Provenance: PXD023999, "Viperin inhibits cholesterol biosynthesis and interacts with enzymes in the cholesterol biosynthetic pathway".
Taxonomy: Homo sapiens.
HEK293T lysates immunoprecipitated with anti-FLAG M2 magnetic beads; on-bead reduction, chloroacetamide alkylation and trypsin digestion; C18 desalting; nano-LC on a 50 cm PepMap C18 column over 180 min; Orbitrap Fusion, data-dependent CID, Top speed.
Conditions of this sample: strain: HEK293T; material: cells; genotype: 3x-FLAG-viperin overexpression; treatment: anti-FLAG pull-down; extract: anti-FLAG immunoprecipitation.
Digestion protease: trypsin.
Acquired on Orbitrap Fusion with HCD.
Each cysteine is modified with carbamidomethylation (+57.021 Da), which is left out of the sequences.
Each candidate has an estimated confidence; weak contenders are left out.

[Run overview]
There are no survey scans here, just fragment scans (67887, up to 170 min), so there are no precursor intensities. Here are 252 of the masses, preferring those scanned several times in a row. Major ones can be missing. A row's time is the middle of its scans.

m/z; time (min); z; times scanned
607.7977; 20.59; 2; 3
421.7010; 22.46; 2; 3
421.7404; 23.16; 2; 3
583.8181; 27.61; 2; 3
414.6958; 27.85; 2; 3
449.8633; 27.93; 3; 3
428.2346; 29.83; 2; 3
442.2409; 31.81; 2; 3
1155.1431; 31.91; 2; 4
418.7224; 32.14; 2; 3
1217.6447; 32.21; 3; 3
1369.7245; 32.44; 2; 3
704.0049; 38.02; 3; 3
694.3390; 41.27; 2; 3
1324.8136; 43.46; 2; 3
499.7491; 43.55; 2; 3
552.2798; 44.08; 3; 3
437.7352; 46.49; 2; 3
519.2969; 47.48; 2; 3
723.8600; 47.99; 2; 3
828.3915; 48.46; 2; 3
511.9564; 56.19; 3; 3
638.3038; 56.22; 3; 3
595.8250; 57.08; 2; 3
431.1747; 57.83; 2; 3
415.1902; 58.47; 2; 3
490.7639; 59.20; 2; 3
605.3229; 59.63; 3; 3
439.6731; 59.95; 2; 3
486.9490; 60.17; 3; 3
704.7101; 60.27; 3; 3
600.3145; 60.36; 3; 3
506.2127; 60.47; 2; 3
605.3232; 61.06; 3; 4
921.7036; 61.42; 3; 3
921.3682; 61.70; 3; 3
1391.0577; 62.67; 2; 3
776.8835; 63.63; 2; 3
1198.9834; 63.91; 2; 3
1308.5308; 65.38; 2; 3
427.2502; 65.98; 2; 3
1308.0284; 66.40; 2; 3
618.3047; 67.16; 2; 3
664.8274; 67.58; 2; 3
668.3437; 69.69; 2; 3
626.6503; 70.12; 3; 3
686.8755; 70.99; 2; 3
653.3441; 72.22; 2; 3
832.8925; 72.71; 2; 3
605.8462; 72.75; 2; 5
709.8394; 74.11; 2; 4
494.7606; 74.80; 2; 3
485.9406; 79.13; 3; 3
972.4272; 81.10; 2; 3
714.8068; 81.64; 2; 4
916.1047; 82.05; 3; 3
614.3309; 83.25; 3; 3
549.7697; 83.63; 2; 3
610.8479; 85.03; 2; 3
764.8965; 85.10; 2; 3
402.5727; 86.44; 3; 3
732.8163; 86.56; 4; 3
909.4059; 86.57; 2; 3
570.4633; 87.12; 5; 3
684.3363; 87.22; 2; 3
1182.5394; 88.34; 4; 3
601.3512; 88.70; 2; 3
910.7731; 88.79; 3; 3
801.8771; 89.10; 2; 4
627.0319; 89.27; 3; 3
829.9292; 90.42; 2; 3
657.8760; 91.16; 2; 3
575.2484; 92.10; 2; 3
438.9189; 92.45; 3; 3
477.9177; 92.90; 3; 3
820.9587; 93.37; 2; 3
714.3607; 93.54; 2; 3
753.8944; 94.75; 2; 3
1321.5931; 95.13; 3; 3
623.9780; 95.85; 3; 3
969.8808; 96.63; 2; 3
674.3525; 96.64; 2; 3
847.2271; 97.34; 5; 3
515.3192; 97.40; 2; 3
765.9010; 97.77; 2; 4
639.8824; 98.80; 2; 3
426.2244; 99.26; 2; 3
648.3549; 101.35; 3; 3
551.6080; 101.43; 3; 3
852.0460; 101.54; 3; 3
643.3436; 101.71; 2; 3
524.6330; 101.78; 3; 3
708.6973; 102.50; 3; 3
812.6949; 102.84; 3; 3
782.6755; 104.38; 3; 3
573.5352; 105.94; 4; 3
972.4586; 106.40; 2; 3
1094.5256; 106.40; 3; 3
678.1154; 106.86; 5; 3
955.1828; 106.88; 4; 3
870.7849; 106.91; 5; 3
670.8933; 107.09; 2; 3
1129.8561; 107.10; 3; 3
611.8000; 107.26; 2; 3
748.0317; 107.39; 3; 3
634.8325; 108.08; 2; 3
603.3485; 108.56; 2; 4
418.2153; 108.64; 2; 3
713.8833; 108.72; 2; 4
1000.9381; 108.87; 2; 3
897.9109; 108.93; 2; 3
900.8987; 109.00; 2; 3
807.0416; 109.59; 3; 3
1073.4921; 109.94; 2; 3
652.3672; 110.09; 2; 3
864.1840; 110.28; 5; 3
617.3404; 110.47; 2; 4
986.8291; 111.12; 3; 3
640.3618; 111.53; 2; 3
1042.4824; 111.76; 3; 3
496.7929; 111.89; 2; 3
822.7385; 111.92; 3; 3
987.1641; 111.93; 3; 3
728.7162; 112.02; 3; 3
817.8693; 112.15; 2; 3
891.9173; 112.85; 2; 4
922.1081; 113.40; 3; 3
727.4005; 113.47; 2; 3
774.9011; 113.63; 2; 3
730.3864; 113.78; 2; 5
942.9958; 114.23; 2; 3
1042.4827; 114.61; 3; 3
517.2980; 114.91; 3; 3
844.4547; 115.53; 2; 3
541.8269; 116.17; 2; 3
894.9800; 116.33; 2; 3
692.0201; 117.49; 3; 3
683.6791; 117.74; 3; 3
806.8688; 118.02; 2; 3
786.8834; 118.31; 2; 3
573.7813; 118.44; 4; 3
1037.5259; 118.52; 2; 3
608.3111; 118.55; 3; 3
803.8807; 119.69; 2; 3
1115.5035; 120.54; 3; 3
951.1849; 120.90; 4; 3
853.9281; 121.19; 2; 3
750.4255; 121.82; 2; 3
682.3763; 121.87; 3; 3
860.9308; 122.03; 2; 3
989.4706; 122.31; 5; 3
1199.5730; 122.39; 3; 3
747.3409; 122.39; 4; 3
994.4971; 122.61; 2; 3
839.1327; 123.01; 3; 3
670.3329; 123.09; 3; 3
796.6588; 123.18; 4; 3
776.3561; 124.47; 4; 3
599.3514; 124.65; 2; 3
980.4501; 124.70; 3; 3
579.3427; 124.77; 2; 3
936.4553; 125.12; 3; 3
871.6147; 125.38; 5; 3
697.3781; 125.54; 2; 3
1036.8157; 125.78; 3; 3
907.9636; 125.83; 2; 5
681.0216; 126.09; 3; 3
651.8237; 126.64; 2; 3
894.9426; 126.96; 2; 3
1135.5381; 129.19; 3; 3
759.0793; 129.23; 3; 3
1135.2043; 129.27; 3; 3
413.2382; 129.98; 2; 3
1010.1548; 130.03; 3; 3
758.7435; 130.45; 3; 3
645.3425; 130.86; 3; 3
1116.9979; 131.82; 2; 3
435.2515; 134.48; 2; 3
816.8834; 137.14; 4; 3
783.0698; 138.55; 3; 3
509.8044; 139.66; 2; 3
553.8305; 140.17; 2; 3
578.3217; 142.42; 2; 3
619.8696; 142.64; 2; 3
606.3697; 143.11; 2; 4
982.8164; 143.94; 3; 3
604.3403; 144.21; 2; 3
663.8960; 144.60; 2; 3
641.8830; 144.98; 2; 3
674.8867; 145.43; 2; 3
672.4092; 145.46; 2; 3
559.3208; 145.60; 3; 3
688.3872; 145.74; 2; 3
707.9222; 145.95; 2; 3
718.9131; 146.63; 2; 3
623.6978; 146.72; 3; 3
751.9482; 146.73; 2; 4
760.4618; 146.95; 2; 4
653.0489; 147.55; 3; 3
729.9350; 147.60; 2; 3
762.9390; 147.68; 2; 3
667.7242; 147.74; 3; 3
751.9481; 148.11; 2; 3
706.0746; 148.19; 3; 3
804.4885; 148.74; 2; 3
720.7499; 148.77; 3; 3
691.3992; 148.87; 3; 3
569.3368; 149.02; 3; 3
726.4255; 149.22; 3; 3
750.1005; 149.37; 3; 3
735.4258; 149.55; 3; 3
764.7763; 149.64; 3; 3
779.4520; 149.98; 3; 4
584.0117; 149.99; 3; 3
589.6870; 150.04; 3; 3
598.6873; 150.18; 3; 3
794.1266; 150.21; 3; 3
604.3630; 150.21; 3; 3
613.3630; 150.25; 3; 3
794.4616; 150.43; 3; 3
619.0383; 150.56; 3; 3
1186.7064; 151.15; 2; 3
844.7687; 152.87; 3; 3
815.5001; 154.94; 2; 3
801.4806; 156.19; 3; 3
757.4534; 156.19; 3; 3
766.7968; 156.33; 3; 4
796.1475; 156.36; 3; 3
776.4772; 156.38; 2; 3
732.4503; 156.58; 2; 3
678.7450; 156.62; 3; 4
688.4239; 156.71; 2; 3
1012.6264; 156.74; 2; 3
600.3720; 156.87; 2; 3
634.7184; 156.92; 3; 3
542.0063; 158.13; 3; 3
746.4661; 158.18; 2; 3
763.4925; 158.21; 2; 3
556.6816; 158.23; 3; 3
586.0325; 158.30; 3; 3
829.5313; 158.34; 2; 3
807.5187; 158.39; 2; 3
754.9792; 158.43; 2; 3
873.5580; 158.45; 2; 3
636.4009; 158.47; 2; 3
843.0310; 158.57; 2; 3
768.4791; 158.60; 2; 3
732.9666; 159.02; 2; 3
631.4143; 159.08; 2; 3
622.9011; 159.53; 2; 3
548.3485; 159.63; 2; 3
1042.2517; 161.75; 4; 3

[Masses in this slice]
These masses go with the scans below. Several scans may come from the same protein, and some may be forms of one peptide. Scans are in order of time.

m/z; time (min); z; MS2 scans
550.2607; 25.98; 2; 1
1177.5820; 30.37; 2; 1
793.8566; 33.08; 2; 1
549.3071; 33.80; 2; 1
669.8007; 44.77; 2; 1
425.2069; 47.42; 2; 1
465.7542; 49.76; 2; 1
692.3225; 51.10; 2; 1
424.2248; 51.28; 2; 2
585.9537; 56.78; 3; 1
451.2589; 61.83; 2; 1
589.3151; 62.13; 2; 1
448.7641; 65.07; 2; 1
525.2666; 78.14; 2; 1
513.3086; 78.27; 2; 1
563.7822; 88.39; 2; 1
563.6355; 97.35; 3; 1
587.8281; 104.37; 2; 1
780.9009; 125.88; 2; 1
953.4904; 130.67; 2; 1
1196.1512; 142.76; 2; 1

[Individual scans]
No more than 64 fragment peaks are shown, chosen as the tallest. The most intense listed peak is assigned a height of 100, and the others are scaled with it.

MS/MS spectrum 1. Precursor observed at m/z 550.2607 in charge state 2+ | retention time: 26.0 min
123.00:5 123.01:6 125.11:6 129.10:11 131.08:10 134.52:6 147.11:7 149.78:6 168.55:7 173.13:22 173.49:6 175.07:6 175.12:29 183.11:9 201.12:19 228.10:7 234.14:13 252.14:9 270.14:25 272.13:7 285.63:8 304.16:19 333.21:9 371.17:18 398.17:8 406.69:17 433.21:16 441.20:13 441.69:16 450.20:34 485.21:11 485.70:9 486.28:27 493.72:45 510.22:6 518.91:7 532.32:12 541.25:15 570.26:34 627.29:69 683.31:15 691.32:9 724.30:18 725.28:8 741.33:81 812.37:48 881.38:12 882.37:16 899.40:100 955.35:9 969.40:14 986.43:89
Peptide: LSSANGHEER (secure)
Protein: RNA-binding protein 39 (RBM39, Q14498)
Peak annotations: 173.13 [a2]; 175.07 [internal SS]; 175.12 [y1]; 183.11 [b2-H2O]; 201.12 [b2]; 270.14 [b3-H2O]; 304.16 [y2]; 371.17 [y6++]; 398.17 [y7-NH3++]; 406.69 [y7++]; 433.21 [y3]; 441.20 [y8-H2O++]; 441.69 [y8-NH3++]; 450.20 [y8++]; 493.72 [y9++]; 541.25 [precursor-H2O++]; 570.26 [y4]; 627.29 [y5]; 724.30 [y6-NH3]; 741.33 [y6]; 812.37 [y7]; 882.37 [y8-NH3]; 899.40 [y8]; 969.40 [y9-NH3]; 986.43 [y9]

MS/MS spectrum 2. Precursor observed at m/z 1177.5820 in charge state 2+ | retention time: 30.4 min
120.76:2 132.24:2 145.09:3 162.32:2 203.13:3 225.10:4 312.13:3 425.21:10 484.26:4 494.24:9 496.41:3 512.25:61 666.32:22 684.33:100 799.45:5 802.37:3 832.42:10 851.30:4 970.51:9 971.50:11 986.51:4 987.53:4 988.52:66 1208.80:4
Peptide: APAPEAEDEEVARRLWAESAR with an M+1 precursor (uncertain)
Protein: Retinol dehydrogenase 13 (RDH13, Q8NBN7), if the peptide is right
Peak annotations: 666.32 [b7]; 832.42 [y7]; 970.51 [y8-H2O]; 971.50 [y8-NH3]; 988.52 [y8]

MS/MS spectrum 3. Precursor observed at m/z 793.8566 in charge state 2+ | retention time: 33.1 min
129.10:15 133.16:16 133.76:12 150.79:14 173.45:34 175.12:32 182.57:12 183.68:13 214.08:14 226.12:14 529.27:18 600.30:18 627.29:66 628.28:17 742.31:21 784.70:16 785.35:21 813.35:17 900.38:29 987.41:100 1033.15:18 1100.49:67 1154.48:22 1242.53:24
Peptide: DENKLSSAN[+0.9840]GHEER (secure)
Protein: RNA-binding protein 39 (RBM39, Q14498)
Peak annotations: 175.12 [y1]; 600.30 [b5]; 627.29 [y5]; 742.31 [y6]; 785.35 [precursor-NH3++]; 813.35 [y7]; 900.38 [y8]; 987.41 [y9]; 1100.49 [y10]

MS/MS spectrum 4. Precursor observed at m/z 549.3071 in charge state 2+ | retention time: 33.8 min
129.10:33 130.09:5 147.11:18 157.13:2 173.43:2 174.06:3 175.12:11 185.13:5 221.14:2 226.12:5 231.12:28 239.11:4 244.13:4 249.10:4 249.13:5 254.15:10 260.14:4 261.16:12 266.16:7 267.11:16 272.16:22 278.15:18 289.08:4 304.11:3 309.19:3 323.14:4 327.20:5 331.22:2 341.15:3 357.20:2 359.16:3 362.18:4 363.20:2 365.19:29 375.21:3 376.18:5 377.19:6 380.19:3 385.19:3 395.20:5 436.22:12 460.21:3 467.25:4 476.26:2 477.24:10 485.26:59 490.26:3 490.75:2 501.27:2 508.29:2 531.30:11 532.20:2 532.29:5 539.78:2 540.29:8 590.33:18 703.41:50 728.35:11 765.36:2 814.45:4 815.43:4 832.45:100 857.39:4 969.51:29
Peptide: KHELLNSTR (secure)
Protein: General transcription factor II-I (GTF2I, P78347)
Peak annotations: 175.12 [y1]; 239.11 [internal HE-CO]; 249.10 [internal HE-H2O]; 249.13 [b2-NH3]; 266.16 [b2]; 267.11 [internal HE]; 362.18 [internal HEL-H2O]; 363.20 [y3]; 377.19 [b3-H2O]; 380.19 [internal HEL]; 395.20 [b3]; 460.21 [y4-NH3]; 476.26 [y8-H2O++]; 477.24 [y4]; 485.26 [y8++]; 508.29 [b4]; 590.33 [y5]; 703.41 [y6]; 814.45 [y7-H2O]; 815.43 [y7-NH3]; 832.45 [y7]; 969.51 [y8]

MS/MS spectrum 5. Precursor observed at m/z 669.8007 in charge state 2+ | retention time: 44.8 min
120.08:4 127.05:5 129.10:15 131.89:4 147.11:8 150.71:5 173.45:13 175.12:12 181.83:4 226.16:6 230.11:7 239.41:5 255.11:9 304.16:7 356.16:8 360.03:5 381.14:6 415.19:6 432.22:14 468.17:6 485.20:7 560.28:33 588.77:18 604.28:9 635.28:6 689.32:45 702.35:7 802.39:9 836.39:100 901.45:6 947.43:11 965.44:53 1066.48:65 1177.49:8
Peptide: GSQTEFEQQER (secure)
Protein: Protein Spindly (SPDL1, Q96EA4)
Peak annotations: 120.08 [F immonium]; 127.05 [b2-H2O]; 175.12 [y1]; 230.11 [internal QT]; 255.11 [b3-H2O]; 304.16 [y2]; 356.16 [b4-H2O]; 432.22 [y3]; 485.20 [b5-H2O]; 560.28 [y4]; 588.77 [y9-H2O++]; 689.32 [y5]; 836.39 [y6]; 947.43 [y7-H2O]; 965.44 [y7]; 1066.48 [y8]

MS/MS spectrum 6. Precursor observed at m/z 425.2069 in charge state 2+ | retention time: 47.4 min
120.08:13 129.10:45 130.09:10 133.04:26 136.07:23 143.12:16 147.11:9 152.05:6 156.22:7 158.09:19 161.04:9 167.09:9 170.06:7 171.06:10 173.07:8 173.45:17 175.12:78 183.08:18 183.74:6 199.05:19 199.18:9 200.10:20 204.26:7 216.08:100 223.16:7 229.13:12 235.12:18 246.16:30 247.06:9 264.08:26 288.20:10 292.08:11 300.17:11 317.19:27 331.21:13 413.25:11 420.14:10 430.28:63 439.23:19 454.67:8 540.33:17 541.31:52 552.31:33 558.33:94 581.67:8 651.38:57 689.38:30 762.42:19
Peptide: CMQLAAR (secure)
Protein: RNA-binding protein 39 (RBM39, Q14498) (or a close relative)
Peak annotations: 133.04 [a1]; 158.09 [y1-NH3]; 175.12 [y1]; 229.13 [y2-NH3]; 246.16 [y2]; 264.08 [a2]; 292.08 [b2]; 300.17 [y3-NH3]; 317.19 [y3]; 413.25 [y4-NH3]; 420.14 [b3]; 430.28 [y4]; 541.31 [y5-NH3]; 558.33 [y5]; 689.38 [y6]

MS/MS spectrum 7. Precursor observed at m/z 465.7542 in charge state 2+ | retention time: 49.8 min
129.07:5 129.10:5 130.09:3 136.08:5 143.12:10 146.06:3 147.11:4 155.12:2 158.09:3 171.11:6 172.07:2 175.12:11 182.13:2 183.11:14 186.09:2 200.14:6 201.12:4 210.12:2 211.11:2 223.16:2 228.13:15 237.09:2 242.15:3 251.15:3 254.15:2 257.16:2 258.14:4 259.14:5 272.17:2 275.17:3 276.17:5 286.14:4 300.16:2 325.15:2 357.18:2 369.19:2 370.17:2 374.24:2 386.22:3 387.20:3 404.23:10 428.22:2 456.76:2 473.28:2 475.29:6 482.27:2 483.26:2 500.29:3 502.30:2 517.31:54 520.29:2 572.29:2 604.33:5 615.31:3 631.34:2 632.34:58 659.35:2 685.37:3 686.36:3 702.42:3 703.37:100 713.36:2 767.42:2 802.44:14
Peptide: GAVADLQTR (secure)
Protein: a variant or close relative of RNA-binding protein 39 (RBM39, Q14498)
Peak annotations: 129.07 [b2]; 143.12 [internal AV-CO]; 158.09 [y1-NH3]; 171.11 [internal AV]; 175.12 [y1]; 200.14 [a3]; 210.12 [b3-H2O]; 228.13 [b3]; 242.15 [internal LQ]; 259.14 [y2-NH3]; 276.17 [y2]; 286.14 [internal VAD]; 300.16 [internal ADL]; 357.18 [internal DLQ]; 386.22 [y3-H2O]; 387.20 [y3-NH3]; 404.23 [y3]; 428.22 [internal ADLQ]; 500.29 [y4-NH3]; 517.31 [y4]; 615.31 [y5-NH3]; 632.34 [y5]; 685.37 [y6-H2O]; 703.37 [y6]; 802.44 [y7]

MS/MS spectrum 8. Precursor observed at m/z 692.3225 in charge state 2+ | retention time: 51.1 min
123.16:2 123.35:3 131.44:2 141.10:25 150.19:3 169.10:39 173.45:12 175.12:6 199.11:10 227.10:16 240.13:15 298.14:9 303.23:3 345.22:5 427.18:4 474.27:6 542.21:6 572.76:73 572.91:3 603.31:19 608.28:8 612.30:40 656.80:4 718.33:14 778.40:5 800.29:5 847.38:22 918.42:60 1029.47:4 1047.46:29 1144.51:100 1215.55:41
Peptide: APAPEAEDEEVAR (secure)
Protein: Retinol dehydrogenase 13 (RDH13, Q8NBN7)
Peak annotations: 141.10 [a2]; 169.10 [b2]; 175.12 [y1]; 199.11 [internal PE-CO]; 227.10 [internal PE]; 240.13 [b3]; 298.14 [internal APE]; 345.22 [y3]; 427.18 [internal PEAE]; 474.27 [y4]; 572.76 [y10++]; 603.31 [y5]; 608.28 [y11++]; 656.80 [y12++]; 718.33 [y6]; 847.38 [y7]; 918.42 [y8]; 1047.46 [y9]; 1144.51 [y10]; 1215.55 [y11]

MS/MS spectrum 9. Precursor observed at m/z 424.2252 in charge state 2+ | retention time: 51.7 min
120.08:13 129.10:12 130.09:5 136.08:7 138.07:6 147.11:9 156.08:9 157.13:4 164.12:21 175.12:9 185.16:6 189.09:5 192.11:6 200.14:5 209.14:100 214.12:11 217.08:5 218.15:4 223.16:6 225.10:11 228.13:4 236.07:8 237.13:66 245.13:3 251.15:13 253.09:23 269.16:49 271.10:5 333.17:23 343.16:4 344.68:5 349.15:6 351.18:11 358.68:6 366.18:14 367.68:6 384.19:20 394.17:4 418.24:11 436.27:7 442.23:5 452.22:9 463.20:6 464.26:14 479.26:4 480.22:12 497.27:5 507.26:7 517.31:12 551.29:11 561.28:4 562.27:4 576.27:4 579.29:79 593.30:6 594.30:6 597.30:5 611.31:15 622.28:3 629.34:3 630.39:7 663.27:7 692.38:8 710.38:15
Peptide: HVNIDHL (secure)
Protein: Eukaryotic translation initiation factor 3 subunit H (EIF3H, O15372)
Peak annotations: 200.14 [internal NI-CO]; 209.14 [a2]; 214.12 [internal VN]; 225.10 [internal DH-CO]; 228.13 [internal NI]; 237.13 [b2]; 251.15 [y2-H2O]; 253.09 [internal DH]; 269.16 [y2]; 333.17 [b3-H2O]; 343.16 [internal NID]; 351.18 [b3]; 358.68 [b6++]; 366.18 [y3-H2O]; 384.19 [y3]; 436.27 [a4]; 442.23 [internal VNID]; 464.26 [b4]; 479.26 [y4-H2O]; 497.27 [y4]; 551.29 [a5]; 561.28 [b5-H2O]; 579.29 [b5]; 593.30 [y5-H2O]; 611.31 [y5]; 692.38 [y6-H2O]; 710.38 [y6]

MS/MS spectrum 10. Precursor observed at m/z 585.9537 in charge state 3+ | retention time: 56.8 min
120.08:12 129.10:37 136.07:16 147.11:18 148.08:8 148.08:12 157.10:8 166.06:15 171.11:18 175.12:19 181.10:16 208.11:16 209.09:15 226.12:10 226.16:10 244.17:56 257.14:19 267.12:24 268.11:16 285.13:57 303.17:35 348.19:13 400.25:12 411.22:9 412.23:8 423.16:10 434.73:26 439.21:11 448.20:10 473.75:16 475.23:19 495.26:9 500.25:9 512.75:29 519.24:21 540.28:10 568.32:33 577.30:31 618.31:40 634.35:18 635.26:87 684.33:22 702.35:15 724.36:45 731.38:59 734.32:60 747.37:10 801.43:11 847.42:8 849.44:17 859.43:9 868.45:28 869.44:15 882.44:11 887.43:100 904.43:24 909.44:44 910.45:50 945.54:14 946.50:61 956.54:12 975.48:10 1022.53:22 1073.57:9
Peptide: KPDAQSGPAGLVCGDQR (secure)
Protein: DNA-directed RNA polymerase III subunit RPC5 (POLR3E, Q9NVU0)
Peak annotations: 175.12 [y1]; 226.12 [internal GPA]; 226.16 [b2]; 475.23 [y4]; 540.28 [b5]; 635.26 [y5]; 684.33 [b7]; 734.32 [y6]; 904.43 [y8]; 909.44 [b10]; 910.45 [b10 isotope]; 1022.53 [b11]

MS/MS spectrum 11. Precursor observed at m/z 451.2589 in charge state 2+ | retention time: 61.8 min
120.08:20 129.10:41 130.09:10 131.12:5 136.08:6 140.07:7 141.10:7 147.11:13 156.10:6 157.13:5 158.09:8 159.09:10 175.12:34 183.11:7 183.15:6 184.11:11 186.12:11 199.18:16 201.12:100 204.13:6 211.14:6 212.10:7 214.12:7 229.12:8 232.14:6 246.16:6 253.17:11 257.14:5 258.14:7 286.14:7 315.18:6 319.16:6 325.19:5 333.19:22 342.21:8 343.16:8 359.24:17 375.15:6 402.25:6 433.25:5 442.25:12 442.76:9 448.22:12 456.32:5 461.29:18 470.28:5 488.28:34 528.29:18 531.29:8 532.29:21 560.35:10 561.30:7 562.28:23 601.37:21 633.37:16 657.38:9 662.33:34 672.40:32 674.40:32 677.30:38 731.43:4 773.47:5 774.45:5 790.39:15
Peptide: QTALELAR (secure)
Protein: Retinol dehydrogenase 13 (RDH13, Q8NBN7)
Peak annotations: 158.09 [y1-NH3]; 175.12 [y1]; 212.10 [b2-H2O]; 246.16 [y2]; 342.21 [y3-NH3]; 359.24 [y3]; 442.25 [precursor-H2O++]; 470.28 [y4-H2O]; 488.28 [y4]; 601.37 [y5]; 672.40 [y6]

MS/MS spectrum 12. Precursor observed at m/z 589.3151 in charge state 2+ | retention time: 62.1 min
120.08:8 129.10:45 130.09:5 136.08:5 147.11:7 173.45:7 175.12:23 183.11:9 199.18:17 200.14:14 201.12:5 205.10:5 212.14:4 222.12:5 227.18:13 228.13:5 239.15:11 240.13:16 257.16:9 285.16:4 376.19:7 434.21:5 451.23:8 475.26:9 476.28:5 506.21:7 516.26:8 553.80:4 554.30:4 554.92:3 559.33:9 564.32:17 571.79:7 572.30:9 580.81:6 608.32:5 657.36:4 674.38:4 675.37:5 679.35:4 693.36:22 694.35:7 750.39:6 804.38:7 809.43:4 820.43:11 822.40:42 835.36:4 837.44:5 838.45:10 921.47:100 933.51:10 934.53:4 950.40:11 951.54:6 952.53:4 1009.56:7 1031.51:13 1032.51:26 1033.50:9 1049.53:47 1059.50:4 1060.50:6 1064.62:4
Peptide: KQVEELFER (secure)
Protein: General transcription factor II-I (GTF2I, P78347)
Peak annotations: 120.08 [F immonium]; 175.12 [y1]; 200.14 [internal QV-CO]; 228.13 [internal QV]; 239.15 [b2-H2O]; 240.13 [b2-NH3]; 257.16 [b2]; 434.21 [y3-NH3]; 451.23 [y3]; 516.26 [y8-H2O++]; 564.32 [y4]; 693.36 [y5]; 804.38 [y6-H2O]; 822.40 [y6]; 921.47 [y7]; 1031.51 [y8-H2O]; 1032.51 [y8-NH3]; 1049.53 [y8]

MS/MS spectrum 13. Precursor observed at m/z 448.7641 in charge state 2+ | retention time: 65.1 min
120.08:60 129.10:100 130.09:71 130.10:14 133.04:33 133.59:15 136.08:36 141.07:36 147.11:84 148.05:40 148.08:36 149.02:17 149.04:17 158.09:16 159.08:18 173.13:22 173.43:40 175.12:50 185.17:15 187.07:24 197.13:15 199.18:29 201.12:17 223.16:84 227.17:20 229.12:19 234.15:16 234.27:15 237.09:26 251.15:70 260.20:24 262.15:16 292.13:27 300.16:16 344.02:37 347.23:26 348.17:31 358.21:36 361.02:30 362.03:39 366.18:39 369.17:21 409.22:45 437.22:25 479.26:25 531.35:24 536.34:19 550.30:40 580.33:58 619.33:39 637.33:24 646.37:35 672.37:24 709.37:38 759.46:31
Peptide: HLDLASLK (secure)
Protein: Retinol dehydrogenase 13 (RDH13, Q8NBN7)
Peak annotations: 129.10 [y1-H2O]; 130.09 [y1-NH3]; 147.11 [y1]; 201.12 [y4-NH3++]; 223.16 [a2]; 251.15 [b2]; 260.20 [y2]; 347.23 [y3]; 348.17 [b3-H2O]; 366.18 [b3]; 479.26 [b4]; 531.35 [y5]; 550.30 [b5]; 619.33 [b6-H2O]; 637.33 [b6]; 646.37 [y6]; 759.46 [y7]

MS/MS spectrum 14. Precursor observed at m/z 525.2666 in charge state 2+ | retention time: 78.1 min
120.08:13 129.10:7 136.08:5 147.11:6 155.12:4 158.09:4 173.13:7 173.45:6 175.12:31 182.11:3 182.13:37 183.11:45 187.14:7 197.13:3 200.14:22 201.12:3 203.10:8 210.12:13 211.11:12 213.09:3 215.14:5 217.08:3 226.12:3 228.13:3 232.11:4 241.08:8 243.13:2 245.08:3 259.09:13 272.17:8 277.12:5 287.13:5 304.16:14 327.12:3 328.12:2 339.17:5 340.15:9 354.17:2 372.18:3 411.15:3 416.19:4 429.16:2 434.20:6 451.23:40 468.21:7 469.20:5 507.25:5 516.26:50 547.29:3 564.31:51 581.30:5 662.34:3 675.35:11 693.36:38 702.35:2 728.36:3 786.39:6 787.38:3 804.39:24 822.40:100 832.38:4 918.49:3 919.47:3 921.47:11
Compared with scan 12, this peptide measures about 128.10 Da lighter. Shared peaks include that scan's y1, y3, y4, y5, y6 and y7.
Peptide: QVEELFER (secure)
Protein: General transcription factor II-I (GTF2I, P78347)
Peak annotations: 120.08 [F immonium]; 158.09 [y1-NH3]; 175.12 [y1]; 200.14 [a2]; 210.12 [b2-H2O]; 211.11 [b2-NH3]; 215.14 [internal EL-CO]; 228.13 [b2]; 241.08 [internal EE-H2O]; 243.13 [internal EL]; 259.09 [internal EE]; 277.12 [internal FE]; 287.13 [y2-NH3]; 304.16 [y2]; 339.17 [b3-H2O]; 340.15 [b3-NH3]; 354.17 [internal EEL-H2O]; 372.18 [internal EEL]; 434.20 [y3-NH3]; 451.23 [y3]; 468.21 [b4-H2O]; 469.20 [b4-NH3]; 516.26 [precursor-H2O++]; 547.29 [y4-NH3]; 564.31 [y4]; 581.30 [b5-H2O]; 675.35 [y5-H2O]; 693.36 [y5]; 728.36 [b6-H2O]; 804.39 [y6-H2O]; 822.40 [y6]; 921.47 [y7]

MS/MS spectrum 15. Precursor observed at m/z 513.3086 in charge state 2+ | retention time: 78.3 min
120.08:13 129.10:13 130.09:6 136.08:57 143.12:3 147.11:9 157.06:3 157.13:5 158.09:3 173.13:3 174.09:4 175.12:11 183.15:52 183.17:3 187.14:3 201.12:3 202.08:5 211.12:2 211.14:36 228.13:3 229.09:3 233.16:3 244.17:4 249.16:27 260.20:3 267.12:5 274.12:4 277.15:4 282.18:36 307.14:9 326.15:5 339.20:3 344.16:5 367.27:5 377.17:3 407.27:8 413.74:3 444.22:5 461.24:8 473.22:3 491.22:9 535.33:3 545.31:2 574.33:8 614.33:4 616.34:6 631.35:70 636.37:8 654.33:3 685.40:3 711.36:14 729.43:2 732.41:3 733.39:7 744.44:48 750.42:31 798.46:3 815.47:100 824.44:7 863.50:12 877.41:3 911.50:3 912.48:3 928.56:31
Peptide: PLAIGLTGQR (secure)
Protein: RNA-binding protein 39 (RBM39, Q14498) (or a close relative)
Peak annotations: 158.09 [y1-NH3]; 175.12 [y1]; 183.15 [a2]; 211.14 [b2]; 282.18 [b3]; 444.22 [y4-NH3]; 461.24 [y4]; 574.33 [y5]; 614.33 [y6-NH3]; 631.35 [y6]; 744.44 [y7]; 815.47 [y8]; 928.56 [y9]

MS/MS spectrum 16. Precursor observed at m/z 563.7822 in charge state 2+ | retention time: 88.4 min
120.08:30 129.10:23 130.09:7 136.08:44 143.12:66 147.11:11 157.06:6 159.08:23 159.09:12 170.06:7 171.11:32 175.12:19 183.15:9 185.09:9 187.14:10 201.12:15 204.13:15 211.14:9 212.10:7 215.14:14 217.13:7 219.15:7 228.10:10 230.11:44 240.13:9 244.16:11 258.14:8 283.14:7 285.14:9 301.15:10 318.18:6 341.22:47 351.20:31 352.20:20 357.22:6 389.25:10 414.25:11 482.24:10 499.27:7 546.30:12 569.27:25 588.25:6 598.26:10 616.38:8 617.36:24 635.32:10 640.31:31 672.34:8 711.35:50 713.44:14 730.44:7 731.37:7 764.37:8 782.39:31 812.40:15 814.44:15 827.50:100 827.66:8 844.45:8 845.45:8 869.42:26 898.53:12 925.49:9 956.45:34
Peptide: GLSSAAASMFGK (secure)
Protein: Ubiquinone biosynthesis protein COQ9, mitochondrial (COQ9, O75208)
Peak annotations: 120.08 [F immonium]; 129.10 [y1-H2O]; 130.09 [y1-NH3]; 143.12 [a2]; 147.11 [y1]; 171.11 [b2]; 204.13 [y2]; 212.10 [internal SAA-H2O]; 230.11 [internal SAA]; 240.13 [b3-H2O]; 258.14 [b3]; 301.15 [internal SAAA]; 351.20 [y3]; 482.24 [y4]; 569.27 [y5]; 640.31 [y6]; 711.35 [y7]; 764.37 [y8-H2O]; 782.39 [y8]; 869.42 [y9]; 956.45 [y10]

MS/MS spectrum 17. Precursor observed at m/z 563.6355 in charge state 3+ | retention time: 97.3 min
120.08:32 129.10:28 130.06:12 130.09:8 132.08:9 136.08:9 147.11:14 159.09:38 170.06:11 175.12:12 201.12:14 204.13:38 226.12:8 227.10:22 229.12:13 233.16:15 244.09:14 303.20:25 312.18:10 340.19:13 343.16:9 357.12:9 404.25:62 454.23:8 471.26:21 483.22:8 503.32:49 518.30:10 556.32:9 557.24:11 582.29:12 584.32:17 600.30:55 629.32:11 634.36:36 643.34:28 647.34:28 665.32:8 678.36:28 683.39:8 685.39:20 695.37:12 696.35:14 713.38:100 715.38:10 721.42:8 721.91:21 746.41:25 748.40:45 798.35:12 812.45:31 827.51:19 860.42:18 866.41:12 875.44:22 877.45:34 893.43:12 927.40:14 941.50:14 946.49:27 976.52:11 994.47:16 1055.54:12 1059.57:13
Peptide: KDQVELVENMVTVGK (secure)
Protein: Adenosine 5'-monophosphoramidase HINT3 (HINT3, Q9NQE9)
Peak annotations: 129.10 [y1-H2O]; 130.09 [y1-NH3]; 147.11 [y1]; 201.12 [internal VT]; 204.13 [y2]; 226.12 [b2-H2O]; 227.10 [b2-NH3]; 229.12 [internal VE]; 244.09 [internal DQ]; 303.20 [y3]; 343.16 [internal DQV]; 404.25 [y4]; 454.23 [b4-NH3]; 471.26 [b4]; 503.32 [y5]; 582.29 [b5-H2O]; 600.30 [b5]; 634.36 [y6]; 685.39 [a6]; 695.37 [b6-H2O]; 696.35 [b6-NH3]; 713.38 [b6]; 748.40 [y7]; 812.45 [b7]; 860.42 [y8-NH3]; 877.45 [y8]; 941.50 [b8]; 976.52 [y9]; 1055.54 [b9]

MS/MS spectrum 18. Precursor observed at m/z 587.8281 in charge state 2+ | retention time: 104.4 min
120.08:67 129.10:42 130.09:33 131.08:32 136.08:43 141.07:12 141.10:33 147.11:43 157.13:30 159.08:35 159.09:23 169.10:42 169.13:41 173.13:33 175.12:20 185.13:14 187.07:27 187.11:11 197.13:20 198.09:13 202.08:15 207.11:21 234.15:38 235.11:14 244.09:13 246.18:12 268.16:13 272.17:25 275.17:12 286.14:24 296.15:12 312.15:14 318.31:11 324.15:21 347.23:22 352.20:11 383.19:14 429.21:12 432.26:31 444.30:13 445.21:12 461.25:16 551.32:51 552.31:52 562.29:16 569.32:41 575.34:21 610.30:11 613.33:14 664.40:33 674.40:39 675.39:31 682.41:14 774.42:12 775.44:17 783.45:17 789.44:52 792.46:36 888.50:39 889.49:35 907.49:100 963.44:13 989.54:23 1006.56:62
Peptide: APVDQLGFLSK (secure)
Protein: Adenosine 5'-monophosphoramidase HINT3 (HINT3, Q9NQE9)
Peak annotations: 120.08 [F immonium]; 129.10 [y1-H2O]; 130.09 [y1-NH3]; 141.10 [a2]; 147.11 [y1]; 169.10 [b2]; 169.13 [internal PV-CO]; 197.13 [internal PV]; 234.15 [y2]; 244.09 [internal DQ]; 268.16 [b3]; 312.15 [internal PVD]; 347.23 [y3]; 383.19 [b4]; 551.32 [y5]; 552.31 [y10++]; 664.40 [y6]; 775.44 [y7-NH3]; 792.46 [y7]; 907.49 [y8]; 989.54 [y9-NH3]; 1006.56 [y9]

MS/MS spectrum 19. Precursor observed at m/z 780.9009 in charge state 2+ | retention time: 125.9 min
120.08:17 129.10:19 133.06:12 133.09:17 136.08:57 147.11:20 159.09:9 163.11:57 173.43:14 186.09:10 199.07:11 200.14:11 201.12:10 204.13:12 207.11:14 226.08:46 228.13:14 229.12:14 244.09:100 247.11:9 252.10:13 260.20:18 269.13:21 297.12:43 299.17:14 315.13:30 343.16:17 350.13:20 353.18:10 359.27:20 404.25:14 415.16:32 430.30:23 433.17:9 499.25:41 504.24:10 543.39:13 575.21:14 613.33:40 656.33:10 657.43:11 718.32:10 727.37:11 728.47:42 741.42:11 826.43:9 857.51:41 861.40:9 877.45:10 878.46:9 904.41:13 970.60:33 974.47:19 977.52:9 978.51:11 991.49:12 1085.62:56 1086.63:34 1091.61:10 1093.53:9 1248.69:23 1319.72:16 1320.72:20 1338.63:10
Against scan 17, this peptide measures about 128.10 Da lighter. Shared peaks include scan 17's y1, y2, y4 and y8. Moved by the same mass: scan 17's b4 to 343.16 (b3 here).
Peptide: DQVELVENMVTVGK (probable)
Protein: Adenosine 5'-monophosphoramidase HINT3 (HINT3, Q9NQE9)
Peak annotations: 129.10 [y1-H2O]; 147.11 [y1]; 204.13 [y2]; 226.08 [b2-H2O]; 244.09 [b2]; 343.16 [b3]; 404.25 [y4]; 877.45 [y8]

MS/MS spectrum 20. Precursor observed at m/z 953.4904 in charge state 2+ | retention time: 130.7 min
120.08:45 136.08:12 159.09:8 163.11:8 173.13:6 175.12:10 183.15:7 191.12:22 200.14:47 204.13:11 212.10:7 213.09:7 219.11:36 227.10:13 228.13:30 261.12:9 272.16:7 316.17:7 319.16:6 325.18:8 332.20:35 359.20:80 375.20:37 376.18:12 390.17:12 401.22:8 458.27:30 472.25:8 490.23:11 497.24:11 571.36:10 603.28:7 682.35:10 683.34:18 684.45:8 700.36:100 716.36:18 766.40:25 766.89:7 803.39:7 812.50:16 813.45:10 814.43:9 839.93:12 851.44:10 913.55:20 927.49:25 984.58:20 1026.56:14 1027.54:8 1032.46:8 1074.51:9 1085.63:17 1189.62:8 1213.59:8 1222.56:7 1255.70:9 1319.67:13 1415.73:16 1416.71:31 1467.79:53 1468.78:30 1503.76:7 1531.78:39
Peptide: NLFPDSM[+15.9949]TATQLLVPSR (secure)
Protein: RNA-binding protein 39 (RBM39, Q14498)
Peak annotations: 120.08 [F immonium]; 175.12 [y1]; 200.14 [a2]; 213.09 [internal PD]; 228.13 [b2]; 359.20 [y3]; 375.20 [b3]; 458.27 [y4]; 472.25 [b4]; 571.36 [y5]; 684.45 [y6]; 766.40 [y14++]; 812.50 [y7]; 839.93 [y15++]; 913.55 [y8]; 984.58 [y9]; 1085.63 [y10]; 1222.56 [b11]; 1255.70 [y12-CH4SO]; 1319.67 [y12]; 1416.71 [y13-H2O]; 1531.78 [y14]

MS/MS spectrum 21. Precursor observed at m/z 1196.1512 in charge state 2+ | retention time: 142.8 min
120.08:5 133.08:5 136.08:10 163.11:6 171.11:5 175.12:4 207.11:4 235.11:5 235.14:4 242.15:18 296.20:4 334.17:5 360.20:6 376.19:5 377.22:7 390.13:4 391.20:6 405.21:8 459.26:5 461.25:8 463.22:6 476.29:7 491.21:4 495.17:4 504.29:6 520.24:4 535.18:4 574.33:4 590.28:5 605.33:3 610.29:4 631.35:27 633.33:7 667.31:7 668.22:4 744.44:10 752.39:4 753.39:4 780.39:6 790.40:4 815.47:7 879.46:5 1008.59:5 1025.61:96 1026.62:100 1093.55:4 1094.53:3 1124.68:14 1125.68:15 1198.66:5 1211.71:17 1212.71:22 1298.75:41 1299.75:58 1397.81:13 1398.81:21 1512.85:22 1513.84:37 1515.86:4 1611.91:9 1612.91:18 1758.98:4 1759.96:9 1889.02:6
Compared with scan 15, the neutral mass is about 1365.69 Da heavier. The peaks in common include that scan's y1, y4, y5, y6, y7 and y8.
Peptide: GIAYVEFVDVSSVPLAIGLTGQR (secure)
Protein: RNA-binding protein 39 (RBM39, Q14498)
Peak annotations: 120.08 [F immonium]; 136.08 [Y immonium]; 171.11 [b2]; 175.12 [y1]; 207.11 [internal AY-CO]; 235.11 [internal AY]; 242.15 [b3]; 334.17 [internal AYV]; 360.20 [y3]; 376.19 [internal VEF]; 377.22 [a4]; 405.21 [b4]; 461.25 [y4]; 463.22 [internal AYVE]; 476.29 [a5]; 491.21 [internal EFVD]; 504.29 [b5]; 574.33 [y5]; 605.33 [a6]; 631.35 [y6]; 633.33 [b6]; 744.44 [y7]; 780.39 [b7]; 815.47 [y8]; 879.46 [b8]; 1008.59 [y10-NH3]; 1025.61 [y10]; 1026.62 [y10 isotope]; 1093.55 [b10]; 1124.68 [y11]; 1125.68 [y11 isotope]; 1211.71 [y12]; 1212.71 [y12 isotope]; 1298.75 [y13]; 1299.75 [y13 isotope]; 1397.81 [y14]; 1398.81 [y14 isotope]; 1512.85 [y15]; 1513.84 [y15 isotope]; 1611.91 [y16]; 1758.98 [y17]

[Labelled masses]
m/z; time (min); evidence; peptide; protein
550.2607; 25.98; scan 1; LSSANGHEER; RBM39
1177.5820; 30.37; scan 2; APAPEAEDEEVARRLWAESAR with an M+1 precursor (uncertain); RDH13, if the peptide is right
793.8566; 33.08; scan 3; DENKLSSAN[+0.9840]GHEER; RBM39
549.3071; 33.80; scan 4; KHELLNSTR; GTF2I
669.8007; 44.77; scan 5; GSQTEFEQQER; SPDL1
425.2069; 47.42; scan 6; CMQLAAR; RBM39 (or a close relative)
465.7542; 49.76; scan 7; GAVADLQTR; a variant or close relative of RBM39
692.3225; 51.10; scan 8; APAPEAEDEEVAR; RDH13
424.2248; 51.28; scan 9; HVNIDHL; EIF3H
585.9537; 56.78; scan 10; KPDAQSGPAGLVCGDQR; POLR3E
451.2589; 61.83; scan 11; QTALELAR; RDH13
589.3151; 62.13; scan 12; KQVEELFER; GTF2I
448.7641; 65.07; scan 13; HLDLASLK; RDH13
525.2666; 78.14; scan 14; QVEELFER; GTF2I
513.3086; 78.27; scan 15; PLAIGLTGQR; RBM39 (or a close relative)
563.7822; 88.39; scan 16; GLSSAAASMFGK; COQ9
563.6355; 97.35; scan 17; KDQVELVENMVTVGK; HINT3
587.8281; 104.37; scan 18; APVDQLGFLSK; HINT3
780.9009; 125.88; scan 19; DQVELVENMVTVGK; HINT3
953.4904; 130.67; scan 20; NLFPDSM[+15.9949]TATQLLVPSR; RBM39
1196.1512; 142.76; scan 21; GIAYVEFVDVSSVPLAIGLTGQR; RBM39

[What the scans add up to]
- Scans 1, 3, 6, 7, 15, 20 and 21: 7 peptides of RNA-binding protein 39 (RBM39, Q14498) or of its close relatives.
- Scans 4, 12 and 14: 3 peptides of General transcription factor II-I (GTF2I, P78347). These scans cover residues 363-371 and 435-443 of its 998 residues.
- Scans 8, 11 and 13: 3 peptides of Retinol dehydrogenase 13 (RDH13, Q8NBN7). These scans cover residues 53-60, 95-102 and 295-307 of its 331 residues. Scan 2 may belong here too.
- Scans 17, 18 and 19: 3 peptides of Adenosine 5'-monophosphoramidase HINT3 (HINT3, Q9NQE9). These scans cover residues 101-115 and 150-160 of its 182 residues.